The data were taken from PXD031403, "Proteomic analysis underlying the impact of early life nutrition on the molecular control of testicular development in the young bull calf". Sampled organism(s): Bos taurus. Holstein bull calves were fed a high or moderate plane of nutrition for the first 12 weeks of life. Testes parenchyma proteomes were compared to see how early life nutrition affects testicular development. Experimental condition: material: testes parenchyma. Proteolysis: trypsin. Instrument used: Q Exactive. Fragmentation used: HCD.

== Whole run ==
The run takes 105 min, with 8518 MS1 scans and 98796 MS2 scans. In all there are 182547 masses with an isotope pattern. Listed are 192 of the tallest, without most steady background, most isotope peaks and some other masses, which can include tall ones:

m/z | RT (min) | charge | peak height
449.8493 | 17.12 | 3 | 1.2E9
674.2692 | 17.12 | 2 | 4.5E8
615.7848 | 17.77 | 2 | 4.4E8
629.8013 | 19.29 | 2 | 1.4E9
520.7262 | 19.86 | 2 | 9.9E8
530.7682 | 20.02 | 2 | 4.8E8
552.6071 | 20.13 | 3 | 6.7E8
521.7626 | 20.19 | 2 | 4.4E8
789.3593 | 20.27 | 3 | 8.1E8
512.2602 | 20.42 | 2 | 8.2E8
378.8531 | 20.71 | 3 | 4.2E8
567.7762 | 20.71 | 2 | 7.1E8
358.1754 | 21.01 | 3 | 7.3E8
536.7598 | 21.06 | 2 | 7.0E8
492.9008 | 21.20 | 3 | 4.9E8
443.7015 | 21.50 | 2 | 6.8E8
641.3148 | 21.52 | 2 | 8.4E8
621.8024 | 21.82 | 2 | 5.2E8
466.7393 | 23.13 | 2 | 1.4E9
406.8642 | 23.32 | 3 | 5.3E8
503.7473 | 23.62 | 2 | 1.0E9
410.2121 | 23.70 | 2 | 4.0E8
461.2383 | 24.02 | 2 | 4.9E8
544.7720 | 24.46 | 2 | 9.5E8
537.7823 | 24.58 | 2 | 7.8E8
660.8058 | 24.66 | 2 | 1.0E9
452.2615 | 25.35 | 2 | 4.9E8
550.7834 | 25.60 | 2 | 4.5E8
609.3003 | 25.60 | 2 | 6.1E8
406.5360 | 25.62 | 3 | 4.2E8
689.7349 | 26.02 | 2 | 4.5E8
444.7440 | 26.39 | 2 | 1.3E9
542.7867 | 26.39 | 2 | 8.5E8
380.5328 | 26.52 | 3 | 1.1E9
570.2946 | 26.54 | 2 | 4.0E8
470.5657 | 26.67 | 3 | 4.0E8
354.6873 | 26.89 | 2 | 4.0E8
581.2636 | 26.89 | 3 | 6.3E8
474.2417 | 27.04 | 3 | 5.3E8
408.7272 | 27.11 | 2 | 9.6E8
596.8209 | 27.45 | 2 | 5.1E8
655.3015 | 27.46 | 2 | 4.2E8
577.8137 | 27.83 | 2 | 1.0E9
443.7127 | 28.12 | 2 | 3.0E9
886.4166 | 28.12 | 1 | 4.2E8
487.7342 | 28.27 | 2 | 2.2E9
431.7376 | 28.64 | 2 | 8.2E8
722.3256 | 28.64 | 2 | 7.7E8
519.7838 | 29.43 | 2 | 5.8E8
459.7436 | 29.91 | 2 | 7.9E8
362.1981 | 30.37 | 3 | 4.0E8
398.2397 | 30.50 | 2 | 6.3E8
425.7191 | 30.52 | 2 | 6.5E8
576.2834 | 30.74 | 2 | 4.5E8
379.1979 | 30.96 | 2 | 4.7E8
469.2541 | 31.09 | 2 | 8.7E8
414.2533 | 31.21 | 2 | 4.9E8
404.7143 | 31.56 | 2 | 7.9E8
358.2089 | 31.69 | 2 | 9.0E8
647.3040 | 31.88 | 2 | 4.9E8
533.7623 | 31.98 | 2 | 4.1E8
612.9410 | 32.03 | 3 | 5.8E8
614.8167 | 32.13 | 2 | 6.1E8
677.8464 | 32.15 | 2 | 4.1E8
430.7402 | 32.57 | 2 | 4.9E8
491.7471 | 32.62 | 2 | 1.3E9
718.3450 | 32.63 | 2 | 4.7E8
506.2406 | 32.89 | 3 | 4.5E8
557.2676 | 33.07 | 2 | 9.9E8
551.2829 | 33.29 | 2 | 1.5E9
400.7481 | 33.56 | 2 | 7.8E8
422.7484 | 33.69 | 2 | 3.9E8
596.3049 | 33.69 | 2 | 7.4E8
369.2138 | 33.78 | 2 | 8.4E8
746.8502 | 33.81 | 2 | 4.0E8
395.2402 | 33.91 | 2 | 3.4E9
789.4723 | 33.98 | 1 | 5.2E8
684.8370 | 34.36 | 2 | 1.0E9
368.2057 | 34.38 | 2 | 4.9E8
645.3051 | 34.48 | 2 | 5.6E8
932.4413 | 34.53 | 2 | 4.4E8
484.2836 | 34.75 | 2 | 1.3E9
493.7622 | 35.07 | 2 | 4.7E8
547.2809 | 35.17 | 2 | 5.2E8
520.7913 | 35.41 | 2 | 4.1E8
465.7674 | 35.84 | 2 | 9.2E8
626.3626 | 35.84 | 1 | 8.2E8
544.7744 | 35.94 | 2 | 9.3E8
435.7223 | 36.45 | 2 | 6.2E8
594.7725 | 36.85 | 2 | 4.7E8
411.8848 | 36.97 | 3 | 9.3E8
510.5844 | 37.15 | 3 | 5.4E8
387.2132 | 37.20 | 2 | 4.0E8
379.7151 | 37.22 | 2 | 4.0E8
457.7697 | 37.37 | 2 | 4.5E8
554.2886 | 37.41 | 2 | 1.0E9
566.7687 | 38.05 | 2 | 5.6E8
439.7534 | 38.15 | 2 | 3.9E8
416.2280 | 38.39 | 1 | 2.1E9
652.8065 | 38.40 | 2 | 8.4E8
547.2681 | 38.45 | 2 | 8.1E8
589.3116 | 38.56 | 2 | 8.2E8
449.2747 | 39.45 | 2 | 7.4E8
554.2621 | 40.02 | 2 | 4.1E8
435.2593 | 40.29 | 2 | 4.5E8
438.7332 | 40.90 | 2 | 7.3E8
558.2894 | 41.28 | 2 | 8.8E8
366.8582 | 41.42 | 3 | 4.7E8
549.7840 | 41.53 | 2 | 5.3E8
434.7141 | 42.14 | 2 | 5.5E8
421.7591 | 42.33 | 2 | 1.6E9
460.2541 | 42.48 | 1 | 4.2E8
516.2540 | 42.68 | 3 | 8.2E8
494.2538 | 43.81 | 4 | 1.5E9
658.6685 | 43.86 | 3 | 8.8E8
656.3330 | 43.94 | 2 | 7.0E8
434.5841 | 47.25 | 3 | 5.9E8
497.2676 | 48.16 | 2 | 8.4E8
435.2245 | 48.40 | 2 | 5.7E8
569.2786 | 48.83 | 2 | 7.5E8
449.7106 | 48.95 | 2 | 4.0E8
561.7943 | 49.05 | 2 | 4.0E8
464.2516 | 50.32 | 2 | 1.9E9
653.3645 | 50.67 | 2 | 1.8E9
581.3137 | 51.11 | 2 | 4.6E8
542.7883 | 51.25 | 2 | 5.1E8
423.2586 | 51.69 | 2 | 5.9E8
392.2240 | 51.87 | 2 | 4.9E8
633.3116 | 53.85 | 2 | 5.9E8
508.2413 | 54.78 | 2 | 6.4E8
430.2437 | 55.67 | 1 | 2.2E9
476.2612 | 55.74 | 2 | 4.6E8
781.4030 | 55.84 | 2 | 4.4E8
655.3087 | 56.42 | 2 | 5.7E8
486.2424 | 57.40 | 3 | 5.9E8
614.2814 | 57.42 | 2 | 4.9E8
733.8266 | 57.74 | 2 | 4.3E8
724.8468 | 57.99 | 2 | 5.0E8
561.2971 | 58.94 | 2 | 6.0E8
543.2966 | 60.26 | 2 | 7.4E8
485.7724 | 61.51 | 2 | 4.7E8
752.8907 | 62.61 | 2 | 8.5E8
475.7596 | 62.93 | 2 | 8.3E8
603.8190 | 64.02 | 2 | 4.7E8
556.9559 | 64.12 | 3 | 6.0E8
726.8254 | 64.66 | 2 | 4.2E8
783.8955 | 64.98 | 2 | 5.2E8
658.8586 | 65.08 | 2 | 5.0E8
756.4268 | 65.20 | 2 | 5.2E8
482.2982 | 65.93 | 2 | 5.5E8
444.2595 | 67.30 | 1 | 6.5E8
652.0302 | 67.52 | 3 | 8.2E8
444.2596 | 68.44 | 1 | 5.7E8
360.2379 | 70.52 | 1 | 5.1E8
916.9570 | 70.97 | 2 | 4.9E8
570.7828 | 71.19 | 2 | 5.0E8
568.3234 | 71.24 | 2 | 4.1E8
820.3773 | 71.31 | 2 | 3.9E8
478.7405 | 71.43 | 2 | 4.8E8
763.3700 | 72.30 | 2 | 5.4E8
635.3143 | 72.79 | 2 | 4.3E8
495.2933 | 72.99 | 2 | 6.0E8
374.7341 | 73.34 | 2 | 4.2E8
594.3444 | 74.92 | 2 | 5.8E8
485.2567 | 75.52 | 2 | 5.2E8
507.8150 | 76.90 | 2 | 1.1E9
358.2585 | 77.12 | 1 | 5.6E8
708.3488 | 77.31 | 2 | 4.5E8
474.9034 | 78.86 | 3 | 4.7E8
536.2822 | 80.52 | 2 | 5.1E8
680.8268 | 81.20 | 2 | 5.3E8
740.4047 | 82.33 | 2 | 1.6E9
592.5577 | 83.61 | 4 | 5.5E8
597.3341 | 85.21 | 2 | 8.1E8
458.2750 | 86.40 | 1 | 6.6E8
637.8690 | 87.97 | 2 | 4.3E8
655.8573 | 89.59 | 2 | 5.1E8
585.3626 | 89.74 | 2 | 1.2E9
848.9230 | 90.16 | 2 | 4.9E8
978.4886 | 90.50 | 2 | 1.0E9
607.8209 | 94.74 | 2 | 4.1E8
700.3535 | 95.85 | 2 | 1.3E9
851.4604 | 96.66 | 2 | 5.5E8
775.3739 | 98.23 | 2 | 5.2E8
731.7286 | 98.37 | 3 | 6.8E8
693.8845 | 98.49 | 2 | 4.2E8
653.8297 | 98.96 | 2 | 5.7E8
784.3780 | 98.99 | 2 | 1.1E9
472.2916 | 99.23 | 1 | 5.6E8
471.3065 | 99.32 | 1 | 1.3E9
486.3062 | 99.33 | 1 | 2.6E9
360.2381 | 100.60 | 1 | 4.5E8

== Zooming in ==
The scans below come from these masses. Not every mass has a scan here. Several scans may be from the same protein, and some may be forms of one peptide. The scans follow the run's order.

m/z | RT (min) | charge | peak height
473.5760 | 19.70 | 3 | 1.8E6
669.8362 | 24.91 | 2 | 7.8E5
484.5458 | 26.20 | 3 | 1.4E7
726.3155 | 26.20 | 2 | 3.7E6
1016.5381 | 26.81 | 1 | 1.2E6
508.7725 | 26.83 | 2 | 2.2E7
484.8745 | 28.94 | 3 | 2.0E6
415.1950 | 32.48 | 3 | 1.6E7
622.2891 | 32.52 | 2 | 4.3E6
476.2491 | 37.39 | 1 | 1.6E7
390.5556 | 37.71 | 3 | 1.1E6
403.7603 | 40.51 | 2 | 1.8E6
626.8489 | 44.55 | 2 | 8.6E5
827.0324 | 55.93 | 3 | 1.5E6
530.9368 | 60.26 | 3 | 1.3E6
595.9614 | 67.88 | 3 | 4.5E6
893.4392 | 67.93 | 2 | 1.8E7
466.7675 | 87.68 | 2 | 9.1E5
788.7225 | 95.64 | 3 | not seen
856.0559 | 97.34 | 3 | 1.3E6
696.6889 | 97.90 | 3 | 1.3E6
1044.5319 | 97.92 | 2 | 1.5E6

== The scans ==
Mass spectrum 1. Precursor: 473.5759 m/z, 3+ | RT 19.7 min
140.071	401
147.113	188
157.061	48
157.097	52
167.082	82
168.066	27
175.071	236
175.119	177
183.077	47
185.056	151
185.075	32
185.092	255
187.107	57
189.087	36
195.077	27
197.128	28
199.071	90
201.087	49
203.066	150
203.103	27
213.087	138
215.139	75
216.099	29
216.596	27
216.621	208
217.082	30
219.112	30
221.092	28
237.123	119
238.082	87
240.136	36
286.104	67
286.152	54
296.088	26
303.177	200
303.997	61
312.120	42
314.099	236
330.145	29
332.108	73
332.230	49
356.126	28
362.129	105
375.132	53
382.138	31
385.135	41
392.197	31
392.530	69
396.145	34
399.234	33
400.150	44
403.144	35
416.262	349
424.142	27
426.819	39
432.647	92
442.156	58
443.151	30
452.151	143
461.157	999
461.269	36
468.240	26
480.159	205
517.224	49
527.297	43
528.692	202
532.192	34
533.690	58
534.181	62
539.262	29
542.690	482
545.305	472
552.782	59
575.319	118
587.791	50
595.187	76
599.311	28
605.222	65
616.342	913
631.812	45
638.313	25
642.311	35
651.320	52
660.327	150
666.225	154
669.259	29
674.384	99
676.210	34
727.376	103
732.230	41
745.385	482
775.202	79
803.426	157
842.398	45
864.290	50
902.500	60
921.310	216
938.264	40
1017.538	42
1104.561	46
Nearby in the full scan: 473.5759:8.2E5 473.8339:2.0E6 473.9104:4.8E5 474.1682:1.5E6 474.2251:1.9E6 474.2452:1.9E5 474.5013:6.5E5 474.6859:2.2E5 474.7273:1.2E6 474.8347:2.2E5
Candidate: VGGTSDVEVNEK(cam)K
How sure: 0.35
Next best: other, probability 0.65
Fragment assignments: {"147.113": "y1", "803.426": "y6", "660.327": "y12^2", "575.319": "y4", "674.384": "y5", "902.500": "y7", "552.782": "y9^2", "651.320": "y12-H2O^2", "157.097": "b2", "332.230": "y2", "517.224": "b6", "1104.561": "y9", "631.812": "y11^2", "1017.538": "y8", "461.269": "y3"}

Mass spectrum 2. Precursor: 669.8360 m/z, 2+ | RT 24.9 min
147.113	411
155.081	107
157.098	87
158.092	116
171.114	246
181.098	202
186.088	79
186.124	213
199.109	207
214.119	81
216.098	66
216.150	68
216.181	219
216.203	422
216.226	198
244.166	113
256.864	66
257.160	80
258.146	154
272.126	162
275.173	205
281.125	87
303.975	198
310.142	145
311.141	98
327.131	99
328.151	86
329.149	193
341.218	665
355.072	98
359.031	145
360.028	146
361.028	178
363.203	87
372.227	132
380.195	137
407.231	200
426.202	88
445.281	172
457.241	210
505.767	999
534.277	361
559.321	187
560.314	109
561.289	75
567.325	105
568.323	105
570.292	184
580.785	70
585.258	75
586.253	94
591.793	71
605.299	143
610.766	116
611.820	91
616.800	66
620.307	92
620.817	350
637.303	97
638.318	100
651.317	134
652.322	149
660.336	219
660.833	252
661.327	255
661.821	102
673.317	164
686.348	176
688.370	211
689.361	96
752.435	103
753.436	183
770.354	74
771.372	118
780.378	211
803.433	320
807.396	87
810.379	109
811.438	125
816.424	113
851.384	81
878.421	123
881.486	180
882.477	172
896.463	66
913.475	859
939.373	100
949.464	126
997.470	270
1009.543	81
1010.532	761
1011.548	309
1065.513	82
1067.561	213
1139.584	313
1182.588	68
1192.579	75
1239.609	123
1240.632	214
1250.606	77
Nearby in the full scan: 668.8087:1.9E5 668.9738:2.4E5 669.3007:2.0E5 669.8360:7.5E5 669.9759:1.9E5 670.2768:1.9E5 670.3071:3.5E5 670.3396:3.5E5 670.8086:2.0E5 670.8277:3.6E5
Candidate: VGDGPPQENGIQK
How sure: 0.99
Fragment assignments: {"505.767": "y9^2", "913.475": "y8", "1010.532": "y9", "147.113": "y1", "534.277": "y10^2", "661.327": "parent-NH3^2", "660.833": "parent-H2O^2", "1067.561": "y10", "688.370": "y6", "457.241": "y8^2", "275.173": "y2", "329.149": "b4", "559.321": "y5", "445.281": "y4", "272.126": "b3", "258.146": "y2-NH3", "380.195": "int. GPPQ", "651.317": "b7", "1239.609": "y12", "816.424": "y7", "327.131": "int. GDGP", "311.141": "b4-H2O", "620.307": "y12^2", "426.202": "b5", "157.098": "b2", "257.160": "y2-H2O", "1192.579": "b12", "591.793": "y11^2", "1182.588": "y11", "896.463": "y8-NH3"}

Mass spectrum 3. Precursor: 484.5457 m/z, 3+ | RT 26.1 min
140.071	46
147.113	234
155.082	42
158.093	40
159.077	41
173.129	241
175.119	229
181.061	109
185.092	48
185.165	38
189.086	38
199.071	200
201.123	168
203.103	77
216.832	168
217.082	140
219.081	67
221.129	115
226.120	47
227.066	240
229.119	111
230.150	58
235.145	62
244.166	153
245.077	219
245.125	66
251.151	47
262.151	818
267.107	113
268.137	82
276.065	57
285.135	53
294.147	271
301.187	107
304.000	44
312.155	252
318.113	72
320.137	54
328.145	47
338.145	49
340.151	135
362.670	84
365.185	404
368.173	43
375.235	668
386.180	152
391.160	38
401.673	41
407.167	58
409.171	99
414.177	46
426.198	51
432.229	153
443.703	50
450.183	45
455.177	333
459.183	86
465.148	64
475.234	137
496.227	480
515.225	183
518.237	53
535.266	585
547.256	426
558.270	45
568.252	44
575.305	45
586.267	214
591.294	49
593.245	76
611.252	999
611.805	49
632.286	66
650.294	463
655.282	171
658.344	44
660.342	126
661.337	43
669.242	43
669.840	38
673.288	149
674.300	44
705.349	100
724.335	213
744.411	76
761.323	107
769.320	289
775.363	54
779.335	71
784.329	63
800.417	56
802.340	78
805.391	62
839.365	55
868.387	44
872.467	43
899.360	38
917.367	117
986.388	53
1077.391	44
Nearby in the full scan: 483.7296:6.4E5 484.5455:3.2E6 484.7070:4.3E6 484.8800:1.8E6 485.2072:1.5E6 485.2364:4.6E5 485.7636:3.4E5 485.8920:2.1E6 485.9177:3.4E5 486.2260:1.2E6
Candidate: TFHEASEDC(cam)ISR
How sure: 0.99
Fragment assignments: {"262.151": "y2", "375.235": "y3", "535.266": "y4", "650.294": "y5", "175.119": "y1", "586.267": "b5", "515.225": "b4", "655.282": "b6-H2O", "386.180": "b3", "673.288": "b6", "917.367": "b8", "221.129": "a2", "761.323": "y6-H2O", "459.183": "b8^2", "268.137": "y4^2", "802.340": "b7", "593.245": "y10-H2O^2", "779.335": "y6", "245.125": "y2-NH3", "632.286": "y5-H2O", "784.329": "b7-H2O", "320.137": "int. HEA-H2O", "518.237": "y4-NH3", "338.145": "int. HEA", "328.145": "b6-H2O^2", "414.177": "int. FHE", "558.270": "a5", "450.183": "b8-H2O^2", "1077.391": "b9", "568.252": "b5-H2O", "368.173": "b3-H2O", "401.673": "b7^2", "158.093": "y1-NH3", "899.360": "b8-H2O"}
Further peaks fit a co-eluting peptide: EDIDMAM(ox)K [z=2] - y1 147.113, b2 245.077, y2 294.147, y3 365.185, y4 496.227, y5 611.252, y6 724.335, y7 839.365

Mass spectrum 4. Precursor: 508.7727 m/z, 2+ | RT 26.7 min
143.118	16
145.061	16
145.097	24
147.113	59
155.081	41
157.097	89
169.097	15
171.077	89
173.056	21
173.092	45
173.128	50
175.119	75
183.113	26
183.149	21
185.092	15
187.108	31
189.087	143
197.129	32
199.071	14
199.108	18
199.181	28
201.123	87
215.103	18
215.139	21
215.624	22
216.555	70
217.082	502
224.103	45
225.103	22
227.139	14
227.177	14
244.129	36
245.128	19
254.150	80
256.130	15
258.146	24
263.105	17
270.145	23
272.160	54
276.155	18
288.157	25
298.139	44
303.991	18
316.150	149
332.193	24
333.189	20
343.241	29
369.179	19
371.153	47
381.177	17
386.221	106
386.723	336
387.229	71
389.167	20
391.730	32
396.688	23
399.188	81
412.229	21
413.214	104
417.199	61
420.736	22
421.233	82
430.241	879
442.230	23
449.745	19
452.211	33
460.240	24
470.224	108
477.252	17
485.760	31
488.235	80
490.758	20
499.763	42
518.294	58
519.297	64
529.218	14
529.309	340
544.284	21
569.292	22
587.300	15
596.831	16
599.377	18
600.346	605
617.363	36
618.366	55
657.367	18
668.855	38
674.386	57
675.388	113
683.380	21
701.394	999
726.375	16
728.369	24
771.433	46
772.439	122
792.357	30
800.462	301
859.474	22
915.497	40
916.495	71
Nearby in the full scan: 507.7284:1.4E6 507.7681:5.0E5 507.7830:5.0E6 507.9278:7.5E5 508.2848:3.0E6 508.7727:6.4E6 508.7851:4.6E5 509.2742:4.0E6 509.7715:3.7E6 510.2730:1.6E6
Candidate: TDVTAVPASR
How sure: 0.99
Fragment assignments: {"701.394": "y7", "430.241": "y4", "600.346": "y6", "217.082": "b2", "529.309": "y5", "800.462": "y8", "316.150": "b3", "189.087": "a2", "470.224": "b5-H2O", "413.214": "y4-NH3", "201.123": "int. VT", "399.188": "b4-H2O", "254.150": "int. VTA-H2O", "488.235": "b5", "175.119": "y1", "417.199": "b4", "272.160": "int. VTA", "173.128": "int. VT-CO", "173.092": "int. TA", "298.139": "b3-H2O", "499.763": "parent-H2O^2", "155.081": "int. TA-H2O", "915.497": "y9", "197.129": "int. VP", "391.730": "y8-H2O^2", "187.108": "int. DV-CO", "183.113": "int. VT-H2O", "288.157": "a3", "145.097": "int. TA-CO", "460.240": "a5", "569.292": "b6-H2O", "412.229": "y4-H2O", "683.380": "y7-H2O", "333.189": "y3", "215.103": "int. DV", "587.300": "b6", "169.097": "int. PA", "256.130": "int. PAS", "199.071": "b2-H2O"}
Further peaks fit a co-eluting peptide: VGSPGVSVNAK [z=2] - y1 147.113, b2 157.097, b3 244.129, y3 332.193, y5 518.294, y6 617.363, y7 674.386, y8 771.433

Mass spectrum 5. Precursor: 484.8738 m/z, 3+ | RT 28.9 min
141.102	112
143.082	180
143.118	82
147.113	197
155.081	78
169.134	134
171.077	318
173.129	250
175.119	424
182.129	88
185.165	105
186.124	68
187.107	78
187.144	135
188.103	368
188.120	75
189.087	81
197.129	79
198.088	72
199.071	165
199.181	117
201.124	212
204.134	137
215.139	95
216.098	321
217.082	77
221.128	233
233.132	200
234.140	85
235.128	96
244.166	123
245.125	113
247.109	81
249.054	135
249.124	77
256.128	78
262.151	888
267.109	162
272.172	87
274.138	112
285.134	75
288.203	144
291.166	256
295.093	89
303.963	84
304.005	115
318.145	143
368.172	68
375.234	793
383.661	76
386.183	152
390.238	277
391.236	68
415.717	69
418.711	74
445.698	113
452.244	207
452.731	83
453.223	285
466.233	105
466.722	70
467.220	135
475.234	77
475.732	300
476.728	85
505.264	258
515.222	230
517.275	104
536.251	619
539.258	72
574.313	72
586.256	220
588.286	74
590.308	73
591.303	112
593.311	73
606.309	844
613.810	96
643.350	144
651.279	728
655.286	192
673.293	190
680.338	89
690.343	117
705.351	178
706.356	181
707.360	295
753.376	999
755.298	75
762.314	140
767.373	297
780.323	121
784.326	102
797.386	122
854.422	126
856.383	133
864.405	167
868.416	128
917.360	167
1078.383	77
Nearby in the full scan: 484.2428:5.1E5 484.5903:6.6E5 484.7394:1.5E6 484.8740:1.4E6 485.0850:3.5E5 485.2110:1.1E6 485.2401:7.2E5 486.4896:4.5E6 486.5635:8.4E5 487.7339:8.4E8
Candidate: no reliable match

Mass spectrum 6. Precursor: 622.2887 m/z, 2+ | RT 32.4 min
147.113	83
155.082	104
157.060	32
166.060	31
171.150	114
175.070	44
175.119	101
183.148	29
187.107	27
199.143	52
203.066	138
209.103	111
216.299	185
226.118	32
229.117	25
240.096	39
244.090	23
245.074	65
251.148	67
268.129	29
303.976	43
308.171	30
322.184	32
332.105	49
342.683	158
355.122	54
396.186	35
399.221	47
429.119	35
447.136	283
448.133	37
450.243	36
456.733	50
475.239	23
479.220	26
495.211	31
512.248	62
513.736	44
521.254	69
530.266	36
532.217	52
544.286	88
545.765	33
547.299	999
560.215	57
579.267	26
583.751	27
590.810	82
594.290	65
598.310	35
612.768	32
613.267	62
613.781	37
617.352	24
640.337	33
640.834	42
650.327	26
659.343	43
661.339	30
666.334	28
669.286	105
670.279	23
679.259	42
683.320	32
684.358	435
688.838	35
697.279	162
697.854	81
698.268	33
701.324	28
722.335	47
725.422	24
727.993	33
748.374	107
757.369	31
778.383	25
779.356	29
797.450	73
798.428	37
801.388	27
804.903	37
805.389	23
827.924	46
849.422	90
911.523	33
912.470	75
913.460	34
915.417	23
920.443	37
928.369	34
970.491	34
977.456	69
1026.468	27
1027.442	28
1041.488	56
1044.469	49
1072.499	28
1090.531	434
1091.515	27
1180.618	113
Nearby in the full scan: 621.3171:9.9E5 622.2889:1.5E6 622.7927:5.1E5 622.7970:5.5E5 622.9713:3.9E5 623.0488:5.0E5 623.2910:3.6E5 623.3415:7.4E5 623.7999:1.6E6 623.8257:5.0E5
Candidate: SDEDIHPQFR
How sure: 0.99
Fragment assignments: {"547.299": "y4", "684.358": "y5", "447.136": "b4", "697.279": "b6", "342.683": "y5^2", "203.066": "b2", "669.286": "a6", "175.119": "y1", "912.470": "y7", "797.450": "y6", "521.254": "y8^2", "251.148": "int. IH", "512.248": "y8-H2O^2", "560.215": "b5", "456.733": "y7^2", "332.105": "b3", "399.221": "y6^2", "175.070": "a2", "679.259": "b6-H2O", "613.781": "parent-NH3^2", "530.266": "y4-NH3", "450.243": "y3", "429.119": "b4-H2O", "226.118": "int. PQ", "322.184": "y2", "229.117": "int. DI"}

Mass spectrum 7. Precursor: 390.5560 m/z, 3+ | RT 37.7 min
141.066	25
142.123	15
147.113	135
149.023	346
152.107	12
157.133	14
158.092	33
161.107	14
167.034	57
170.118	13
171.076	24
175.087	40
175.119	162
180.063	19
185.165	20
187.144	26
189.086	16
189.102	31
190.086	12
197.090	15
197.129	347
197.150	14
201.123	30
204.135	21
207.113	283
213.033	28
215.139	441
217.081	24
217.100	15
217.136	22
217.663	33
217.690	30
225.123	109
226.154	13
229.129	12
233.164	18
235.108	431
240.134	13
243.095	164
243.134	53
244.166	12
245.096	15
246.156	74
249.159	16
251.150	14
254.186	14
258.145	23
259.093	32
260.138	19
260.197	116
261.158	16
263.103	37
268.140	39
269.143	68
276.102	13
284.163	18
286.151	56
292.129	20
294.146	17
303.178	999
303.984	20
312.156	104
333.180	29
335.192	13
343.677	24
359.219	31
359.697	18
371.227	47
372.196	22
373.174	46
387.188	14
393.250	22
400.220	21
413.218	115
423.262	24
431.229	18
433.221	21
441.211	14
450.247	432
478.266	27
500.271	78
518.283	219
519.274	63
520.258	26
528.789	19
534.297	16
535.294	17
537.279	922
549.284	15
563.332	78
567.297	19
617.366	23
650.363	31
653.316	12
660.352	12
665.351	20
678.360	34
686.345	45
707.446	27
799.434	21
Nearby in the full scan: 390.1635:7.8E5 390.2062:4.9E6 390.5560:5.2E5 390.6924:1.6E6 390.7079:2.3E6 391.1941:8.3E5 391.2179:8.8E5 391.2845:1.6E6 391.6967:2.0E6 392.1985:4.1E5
Candidate: LTGVIHVDTSK
How sure: 0.99
Fragment assignments: {"215.139": "b2", "197.129": "b2-H2O", "147.113": "y1", "371.227": "b4", "686.345": "y6", "478.266": "y9^2", "187.144": "a2", "343.677": "y6^2", "799.434": "y7", "400.220": "y7^2", "528.789": "y10^2", "549.284": "y5", "217.100": "y4-NH3^2", "335.192": "y3", "244.166": "a3"}
Further peaks fit a co-eluting peptide: ELSFGAR [z=2] - y1 175.119, b2 243.134, y2 246.156, y3 303.178, y4 450.247, y5 537.279, y6 650.363

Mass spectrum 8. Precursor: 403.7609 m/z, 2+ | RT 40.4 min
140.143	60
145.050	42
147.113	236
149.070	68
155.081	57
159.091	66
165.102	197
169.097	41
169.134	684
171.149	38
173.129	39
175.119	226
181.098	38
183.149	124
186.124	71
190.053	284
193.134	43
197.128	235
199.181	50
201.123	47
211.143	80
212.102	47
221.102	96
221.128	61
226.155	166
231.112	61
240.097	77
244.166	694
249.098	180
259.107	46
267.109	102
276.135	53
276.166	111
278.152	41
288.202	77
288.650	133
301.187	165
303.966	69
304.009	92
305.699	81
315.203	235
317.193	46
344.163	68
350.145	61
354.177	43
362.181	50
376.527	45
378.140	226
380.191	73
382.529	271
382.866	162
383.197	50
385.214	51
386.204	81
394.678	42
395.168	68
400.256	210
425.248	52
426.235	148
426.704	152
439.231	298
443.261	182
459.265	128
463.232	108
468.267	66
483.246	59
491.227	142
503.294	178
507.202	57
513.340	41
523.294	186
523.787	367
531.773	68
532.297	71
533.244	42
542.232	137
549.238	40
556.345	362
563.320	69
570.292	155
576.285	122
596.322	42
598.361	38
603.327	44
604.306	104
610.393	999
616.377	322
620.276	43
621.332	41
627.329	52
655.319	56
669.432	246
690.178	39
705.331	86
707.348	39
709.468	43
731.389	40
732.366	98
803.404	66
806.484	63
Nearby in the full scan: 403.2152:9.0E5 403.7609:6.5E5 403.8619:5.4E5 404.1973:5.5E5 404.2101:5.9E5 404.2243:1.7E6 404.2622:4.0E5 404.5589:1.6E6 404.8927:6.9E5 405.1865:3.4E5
Candidate: PVPIVGPK
How sure: 0.99
Fragment assignments: {"610.393": "y6", "244.166": "y2", "169.134": "a2", "147.113": "y1", "197.128": "b2", "400.256": "y4", "226.155": "y2-H2O", "301.187": "y3", "305.699": "y6^2", "709.468": "y7", "513.340": "y5"}

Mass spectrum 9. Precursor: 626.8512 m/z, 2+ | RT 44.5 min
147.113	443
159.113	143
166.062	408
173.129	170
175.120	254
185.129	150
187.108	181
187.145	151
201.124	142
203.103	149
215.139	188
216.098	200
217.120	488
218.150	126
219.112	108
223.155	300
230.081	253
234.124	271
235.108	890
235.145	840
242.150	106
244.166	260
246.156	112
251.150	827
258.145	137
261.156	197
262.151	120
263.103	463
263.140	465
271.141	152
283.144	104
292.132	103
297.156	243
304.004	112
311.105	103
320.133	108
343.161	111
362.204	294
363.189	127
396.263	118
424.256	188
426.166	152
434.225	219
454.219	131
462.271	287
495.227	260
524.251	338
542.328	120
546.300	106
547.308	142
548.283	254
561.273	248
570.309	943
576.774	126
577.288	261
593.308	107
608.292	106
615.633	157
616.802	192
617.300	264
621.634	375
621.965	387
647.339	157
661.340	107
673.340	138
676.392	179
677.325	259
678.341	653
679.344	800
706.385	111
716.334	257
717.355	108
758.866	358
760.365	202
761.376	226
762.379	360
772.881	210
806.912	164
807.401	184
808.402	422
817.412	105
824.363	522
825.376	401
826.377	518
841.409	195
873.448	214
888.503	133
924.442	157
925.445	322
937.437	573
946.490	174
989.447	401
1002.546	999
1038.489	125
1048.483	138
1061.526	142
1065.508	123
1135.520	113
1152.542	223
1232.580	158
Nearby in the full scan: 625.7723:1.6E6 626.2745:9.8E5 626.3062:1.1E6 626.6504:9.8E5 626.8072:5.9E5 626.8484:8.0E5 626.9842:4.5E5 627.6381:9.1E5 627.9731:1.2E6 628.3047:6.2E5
Candidate: IHNDLLIASEK
How sure: 0.99
Fragment assignments: {"1002.546": "y9", "570.309": "y10^2", "251.150": "b2", "147.113": "y1", "223.155": "a2", "297.156": "b5^2", "434.225": "y4", "547.308": "y5", "258.145": "y2-H2O", "888.503": "y8", "363.189": "y3", "706.385": "b6", "593.308": "b5"}

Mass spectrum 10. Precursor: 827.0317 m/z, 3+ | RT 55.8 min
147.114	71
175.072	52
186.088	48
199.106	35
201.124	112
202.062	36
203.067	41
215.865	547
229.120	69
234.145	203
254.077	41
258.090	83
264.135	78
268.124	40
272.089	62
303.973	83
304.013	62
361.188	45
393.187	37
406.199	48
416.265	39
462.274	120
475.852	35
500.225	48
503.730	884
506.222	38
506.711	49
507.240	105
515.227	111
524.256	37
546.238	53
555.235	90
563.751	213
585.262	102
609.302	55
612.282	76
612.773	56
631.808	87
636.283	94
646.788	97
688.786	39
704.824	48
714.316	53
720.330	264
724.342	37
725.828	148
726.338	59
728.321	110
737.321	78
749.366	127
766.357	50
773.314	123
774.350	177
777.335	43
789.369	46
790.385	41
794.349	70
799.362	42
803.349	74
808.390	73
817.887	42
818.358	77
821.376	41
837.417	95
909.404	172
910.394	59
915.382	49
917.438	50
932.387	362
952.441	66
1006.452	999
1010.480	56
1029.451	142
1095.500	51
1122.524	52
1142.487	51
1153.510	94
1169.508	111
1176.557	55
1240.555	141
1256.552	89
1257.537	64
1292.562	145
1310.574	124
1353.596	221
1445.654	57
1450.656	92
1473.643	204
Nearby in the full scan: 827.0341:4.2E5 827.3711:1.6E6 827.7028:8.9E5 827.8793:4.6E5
Candidate: DSSGNWREPPPSYPC(cam)IETGDSK
How sure: 0.99
Fragment assignments: {"1006.452": "y9", "503.730": "y9^2", "932.387": "b8", "1353.596": "y12", "563.751": "b10^2", "1473.643": "b13", "234.145": "y2", "774.350": "y14^2", "909.404": "y8", "725.828": "y13^2", "1292.562": "b12-H2O", "1029.451": "b9", "749.366": "y7", "1310.574": "b12", "1169.508": "y10", "515.227": "b9^2", "728.321": "b13-H2O^2", "507.240": "y5", "585.262": "y10^2", "646.788": "b12-H2O^2", "636.283": "y6", "1450.656": "y13", "555.235": "b10-NH3^2", "1256.552": "y11", "258.090": "int. PC(cam)", "737.321": "b13^2", "612.282": "b11^2", "803.349": "b7", "147.114": "y1", "272.089": "b3-H2O", "1445.654": "a13", "175.072": "a2", "1095.500": "y19^2", "506.711": "b9-NH3^2", "406.199": "y4", "777.335": "b14-NH3^2", "203.067": "b2", "506.222": "b9-H2O^2"}

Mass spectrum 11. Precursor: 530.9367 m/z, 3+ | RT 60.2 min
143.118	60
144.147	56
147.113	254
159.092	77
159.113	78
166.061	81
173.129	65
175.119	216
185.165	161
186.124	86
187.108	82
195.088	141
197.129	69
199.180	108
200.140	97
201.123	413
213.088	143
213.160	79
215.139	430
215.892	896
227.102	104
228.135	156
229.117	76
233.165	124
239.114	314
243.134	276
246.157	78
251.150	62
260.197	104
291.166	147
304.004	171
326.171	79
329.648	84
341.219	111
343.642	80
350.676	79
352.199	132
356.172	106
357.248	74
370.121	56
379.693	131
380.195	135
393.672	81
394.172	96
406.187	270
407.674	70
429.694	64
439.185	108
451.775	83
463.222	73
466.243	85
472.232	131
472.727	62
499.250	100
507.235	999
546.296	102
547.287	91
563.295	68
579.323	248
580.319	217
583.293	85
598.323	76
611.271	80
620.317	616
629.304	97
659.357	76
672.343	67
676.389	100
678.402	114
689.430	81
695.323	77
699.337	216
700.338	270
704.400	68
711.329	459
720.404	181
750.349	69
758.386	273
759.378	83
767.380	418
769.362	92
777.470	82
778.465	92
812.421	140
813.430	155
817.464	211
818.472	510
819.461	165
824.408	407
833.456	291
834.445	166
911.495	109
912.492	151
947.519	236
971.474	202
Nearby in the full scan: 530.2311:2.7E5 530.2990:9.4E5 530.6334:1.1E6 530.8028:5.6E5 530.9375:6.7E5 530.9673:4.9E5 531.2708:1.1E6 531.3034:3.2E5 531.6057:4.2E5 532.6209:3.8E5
Candidate: SGKPEPDIFLTC(cam)AR
How sure: 0.99
Fragment assignments: {"507.235": "y4", "620.317": "y5", "711.329": "b7", "767.380": "y6", "824.408": "b8", "406.187": "y3", "700.338": "b13-NH3^2", "699.337": "int. PEPDIF", "175.119": "y1", "971.474": "b9", "195.088": "y3-NH3^2", "352.199": "b4-H2O", "439.185": "int. PEPD", "356.172": "b7^2", "499.250": "b5", "326.171": "int. PDI", "246.157": "y2", "750.349": "y6-NH3"}

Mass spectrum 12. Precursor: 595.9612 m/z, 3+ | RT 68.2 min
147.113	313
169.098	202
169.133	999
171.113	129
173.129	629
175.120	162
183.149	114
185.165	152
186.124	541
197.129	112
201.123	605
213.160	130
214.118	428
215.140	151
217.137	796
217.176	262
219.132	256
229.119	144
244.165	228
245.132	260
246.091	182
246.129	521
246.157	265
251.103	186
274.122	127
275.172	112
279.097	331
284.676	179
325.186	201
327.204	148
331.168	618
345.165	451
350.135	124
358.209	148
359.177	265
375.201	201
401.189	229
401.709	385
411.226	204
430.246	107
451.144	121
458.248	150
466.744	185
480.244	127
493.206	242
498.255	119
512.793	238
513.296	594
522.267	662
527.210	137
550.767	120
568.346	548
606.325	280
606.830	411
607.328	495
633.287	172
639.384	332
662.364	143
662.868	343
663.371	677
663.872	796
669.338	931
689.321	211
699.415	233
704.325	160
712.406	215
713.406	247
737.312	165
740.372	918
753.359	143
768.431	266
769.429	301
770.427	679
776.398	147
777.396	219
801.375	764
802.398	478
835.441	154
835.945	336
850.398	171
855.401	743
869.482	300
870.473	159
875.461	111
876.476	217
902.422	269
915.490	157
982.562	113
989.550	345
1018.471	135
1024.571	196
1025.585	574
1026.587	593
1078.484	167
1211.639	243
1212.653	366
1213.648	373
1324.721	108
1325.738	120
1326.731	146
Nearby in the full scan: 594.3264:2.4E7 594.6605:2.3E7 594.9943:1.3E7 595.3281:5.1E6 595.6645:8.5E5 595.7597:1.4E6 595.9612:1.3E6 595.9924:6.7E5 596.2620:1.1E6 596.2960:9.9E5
Candidate: C(cam)IPALESITPANEDQK
How sure: 0.90
Fragment assignments: {"801.375": "y7", "246.129": "a2", "147.113": "y1", "902.422": "y8", "401.189": "y7^2", "633.287": "y5", "704.325": "y6", "753.359": "b7-H2O", "274.122": "b2", "275.172": "y2"}
Further peaks fit a co-eluting peptide: GDYDAFFEAR [z=2] - y1 175.120, y2 246.157, y3 375.201, b4 451.144, y4 522.267, y5 669.338, y6 740.372, y7 855.401, y8 1018.471

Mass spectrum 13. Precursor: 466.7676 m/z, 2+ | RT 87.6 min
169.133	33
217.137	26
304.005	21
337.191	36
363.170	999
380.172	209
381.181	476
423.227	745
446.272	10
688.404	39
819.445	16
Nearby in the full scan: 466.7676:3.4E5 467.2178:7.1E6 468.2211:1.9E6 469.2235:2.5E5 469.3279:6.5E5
Candidate: LMLEWIK
How sure: 0.90
Fragment assignments: {"688.404": "y5", "217.137": "a2", "819.445": "y6", "446.272": "y3"}

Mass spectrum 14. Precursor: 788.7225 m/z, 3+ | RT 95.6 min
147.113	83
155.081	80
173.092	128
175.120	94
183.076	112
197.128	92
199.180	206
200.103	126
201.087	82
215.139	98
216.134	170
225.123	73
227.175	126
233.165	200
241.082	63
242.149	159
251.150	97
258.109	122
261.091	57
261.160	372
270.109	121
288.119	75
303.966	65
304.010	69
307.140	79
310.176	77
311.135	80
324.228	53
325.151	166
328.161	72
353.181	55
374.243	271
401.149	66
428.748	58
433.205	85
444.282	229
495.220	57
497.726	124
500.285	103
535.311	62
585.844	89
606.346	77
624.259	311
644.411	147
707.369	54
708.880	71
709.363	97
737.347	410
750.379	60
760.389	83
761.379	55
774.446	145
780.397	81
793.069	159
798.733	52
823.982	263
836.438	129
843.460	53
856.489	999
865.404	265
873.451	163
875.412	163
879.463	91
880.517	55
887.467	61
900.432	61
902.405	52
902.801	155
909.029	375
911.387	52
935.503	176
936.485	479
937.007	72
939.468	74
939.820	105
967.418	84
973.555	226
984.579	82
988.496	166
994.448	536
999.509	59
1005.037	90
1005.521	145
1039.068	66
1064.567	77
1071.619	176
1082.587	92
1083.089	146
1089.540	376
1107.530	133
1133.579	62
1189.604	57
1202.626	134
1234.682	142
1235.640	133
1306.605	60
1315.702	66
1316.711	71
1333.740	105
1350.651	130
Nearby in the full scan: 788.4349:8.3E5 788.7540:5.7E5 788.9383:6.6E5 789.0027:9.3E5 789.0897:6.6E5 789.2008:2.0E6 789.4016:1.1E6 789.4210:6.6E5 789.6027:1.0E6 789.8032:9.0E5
Candidate: HQDFFGLFHHVVLGDDPEVR
How sure: 0.90
Fragment assignments: {"1235.640": "y11", "836.438": "y15-H2O^2", "500.285": "y4", "175.120": "y1", "760.389": "y13^2", "780.397": "b13-H2O^2", "900.432": "y8", "999.509": "y9"}
Further peaks fit a co-eluting peptide: IFLITLDNSDPSLK [z=2] - y1 147.113, b2 261.160, b3 374.243, y4 444.282, y8 875.412, y9 988.496, y10 1089.540, y11 1202.626

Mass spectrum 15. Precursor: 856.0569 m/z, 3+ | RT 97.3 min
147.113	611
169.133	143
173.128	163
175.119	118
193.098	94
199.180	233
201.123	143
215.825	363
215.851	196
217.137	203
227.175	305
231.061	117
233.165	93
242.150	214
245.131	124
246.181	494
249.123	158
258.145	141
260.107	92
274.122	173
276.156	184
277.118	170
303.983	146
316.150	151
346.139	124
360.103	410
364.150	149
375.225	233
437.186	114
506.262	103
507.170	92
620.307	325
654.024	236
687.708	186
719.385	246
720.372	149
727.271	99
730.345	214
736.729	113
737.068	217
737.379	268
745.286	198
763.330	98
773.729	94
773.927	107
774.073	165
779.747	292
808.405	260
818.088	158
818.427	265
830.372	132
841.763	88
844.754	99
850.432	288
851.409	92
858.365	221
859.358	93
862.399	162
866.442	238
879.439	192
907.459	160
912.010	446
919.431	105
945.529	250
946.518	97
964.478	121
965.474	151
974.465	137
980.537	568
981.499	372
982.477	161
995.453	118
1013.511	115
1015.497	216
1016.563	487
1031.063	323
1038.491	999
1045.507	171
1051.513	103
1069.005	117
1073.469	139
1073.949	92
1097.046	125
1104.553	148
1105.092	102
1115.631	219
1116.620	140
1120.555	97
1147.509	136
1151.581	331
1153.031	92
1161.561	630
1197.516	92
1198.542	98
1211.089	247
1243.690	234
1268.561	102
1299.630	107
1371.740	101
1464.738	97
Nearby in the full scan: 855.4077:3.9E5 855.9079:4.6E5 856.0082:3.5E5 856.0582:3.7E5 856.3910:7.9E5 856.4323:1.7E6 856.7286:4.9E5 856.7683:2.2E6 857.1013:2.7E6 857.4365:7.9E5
Candidate: IMQSSSEVGYDAM(ox)LGDFVNMVEK
How sure: 0.99
Fragment assignments: {"1038.491": "y9", "147.113": "y1", "1151.581": "y10", "620.307": "y5", "719.385": "y6", "866.442": "y7", "375.225": "y3", "217.137": "a2", "276.156": "y2", "862.399": "b8", "316.150": "int. SEV", "258.145": "y2-H2O", "245.131": "b2", "919.431": "b9", "506.262": "y4", "1268.561": "b12", "763.330": "b7", "1197.516": "b11"}
Further peaks fit a co-eluting peptide: DDEFTHLYTLIVRPNNTYEVK [z=3] - b2 231.061, y2 246.181, b3 360.103, b4 507.170, b7 858.365, y8 964.478

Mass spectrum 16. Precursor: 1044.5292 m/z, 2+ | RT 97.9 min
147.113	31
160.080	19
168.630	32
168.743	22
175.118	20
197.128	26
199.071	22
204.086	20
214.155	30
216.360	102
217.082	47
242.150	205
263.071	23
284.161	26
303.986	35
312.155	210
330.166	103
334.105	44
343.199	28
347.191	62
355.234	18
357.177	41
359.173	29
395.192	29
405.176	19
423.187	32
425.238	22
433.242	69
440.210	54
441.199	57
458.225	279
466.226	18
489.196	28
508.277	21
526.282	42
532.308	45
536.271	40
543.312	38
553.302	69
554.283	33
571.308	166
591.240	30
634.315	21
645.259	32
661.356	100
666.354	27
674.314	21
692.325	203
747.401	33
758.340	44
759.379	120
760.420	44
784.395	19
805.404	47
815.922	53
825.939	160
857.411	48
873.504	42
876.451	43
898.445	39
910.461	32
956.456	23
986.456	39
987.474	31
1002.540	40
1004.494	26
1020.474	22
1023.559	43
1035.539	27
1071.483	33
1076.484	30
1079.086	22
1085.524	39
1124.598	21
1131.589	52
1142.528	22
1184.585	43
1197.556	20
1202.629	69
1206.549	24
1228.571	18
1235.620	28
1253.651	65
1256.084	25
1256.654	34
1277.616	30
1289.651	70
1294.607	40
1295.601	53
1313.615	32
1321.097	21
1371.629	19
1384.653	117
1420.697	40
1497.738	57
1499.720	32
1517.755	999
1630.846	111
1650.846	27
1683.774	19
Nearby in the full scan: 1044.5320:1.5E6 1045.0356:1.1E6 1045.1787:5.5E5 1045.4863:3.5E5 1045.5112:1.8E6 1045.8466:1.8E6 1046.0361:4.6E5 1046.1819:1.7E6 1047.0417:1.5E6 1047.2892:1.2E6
Candidate: DTLQLPMSAEELVEVSQAK
How sure: 0.99
Fragment assignments: {"1517.755": "y14", "458.225": "b4", "312.155": "b3-H2O", "242.150": "int. LQ", "571.308": "b5", "759.379": "y14^2", "1630.846": "y15", "330.166": "b3", "661.356": "y6", "1289.651": "y12", "1202.629": "y11", "553.302": "b5-H2O", "433.242": "y4", "441.199": "b4-NH3", "440.210": "b4-H2O", "815.922": "y15^2", "1131.589": "y10", "217.082": "b2", "532.308": "y5", "760.420": "y7", "873.504": "y8", "1002.540": "y9", "1420.697": "y13", "543.312": "a5", "554.283": "b5-NH3", "645.259": "int. PMSAEE", "147.113": "y1", "214.155": "int. LQ-CO", "343.199": "int. TLQ", "199.071": "b2-H2O", "1197.556": "b11-H2O", "355.234": "int. LQL"}

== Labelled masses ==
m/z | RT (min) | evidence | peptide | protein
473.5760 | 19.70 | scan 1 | VGGTSDVEVNEK(cam)K (only a guess) | HSPD1, if the peptide is right
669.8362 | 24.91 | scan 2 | VGDGPPQENGIQK | OSBPL2
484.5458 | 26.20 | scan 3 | TFHEASEDC(cam)ISR | CLEC3B
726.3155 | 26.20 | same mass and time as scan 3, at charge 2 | TFHEASEDC(cam)ISR | CLEC3B
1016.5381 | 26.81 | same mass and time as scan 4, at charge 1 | TDVTAVPASR | IVD
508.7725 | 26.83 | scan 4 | TDVTAVPASR | IVD
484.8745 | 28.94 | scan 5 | not assigned | -
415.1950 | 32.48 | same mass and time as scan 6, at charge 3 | SDEDIHPQFR | NTAQ1
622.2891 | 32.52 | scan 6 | SDEDIHPQFR | NTAQ1
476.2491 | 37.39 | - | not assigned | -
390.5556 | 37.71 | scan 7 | LTGVIHVDTSK | OSBPL2
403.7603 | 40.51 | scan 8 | PVPIVGPK | SCCPDH
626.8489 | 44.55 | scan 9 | IHNDLLIASEK | BLOC1S5
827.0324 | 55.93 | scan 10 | DSSGNWREPPPSYPC(cam)IETGDSK | NTAQ1
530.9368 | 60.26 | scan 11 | SGKPEPDIFLTC(cam)AR | PUDP
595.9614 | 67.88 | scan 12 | C(cam)IPALESITPANEDQK | HSPD1
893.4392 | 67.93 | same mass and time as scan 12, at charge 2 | C(cam)IPALESITPANEDQK | HSPD1
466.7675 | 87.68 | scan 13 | LMLEWIK | SAAL1
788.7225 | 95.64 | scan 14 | HQDFFGLFHHVVLGDDPEVR | PUDP
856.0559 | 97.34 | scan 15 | IMQSSSEVGYDAM(ox)LGDFVNMVEK | HSPD1
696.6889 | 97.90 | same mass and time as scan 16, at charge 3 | DTLQLPMSAEELVEVSQAK | PUDP
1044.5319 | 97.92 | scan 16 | DTLQLPMSAEELVEVSQAK | PUDP

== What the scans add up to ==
- Scans 2 and 7: 2 peptides of Oxysterol-binding protein (OSBPL2, E1BL67). These scans cover residues 30-40 and 47-59 of its 480 residues.
- Scans 6 and 10: 2 peptides of Protein N-terminal glutamine amidohydrolase (NTAQ1, Q3T0D3). These scans cover residues 120-129 and 153-174 of its 207 residues.
- Scans 11, 14 and 16: 3 peptides of Pseudouridine 5'-phosphatase (PUDP, A0AAA9S7Z9). These scans cover residues 66-84 and 130-163 of its 315 residues.
- Scans 12 and 15: 2 peptides of 60 kDa heat shock protein, mitochondrial (HSPD1, P31081). These scans cover residues 447-462 and 494-516 of its 573 residues. Scan 1 may belong here too.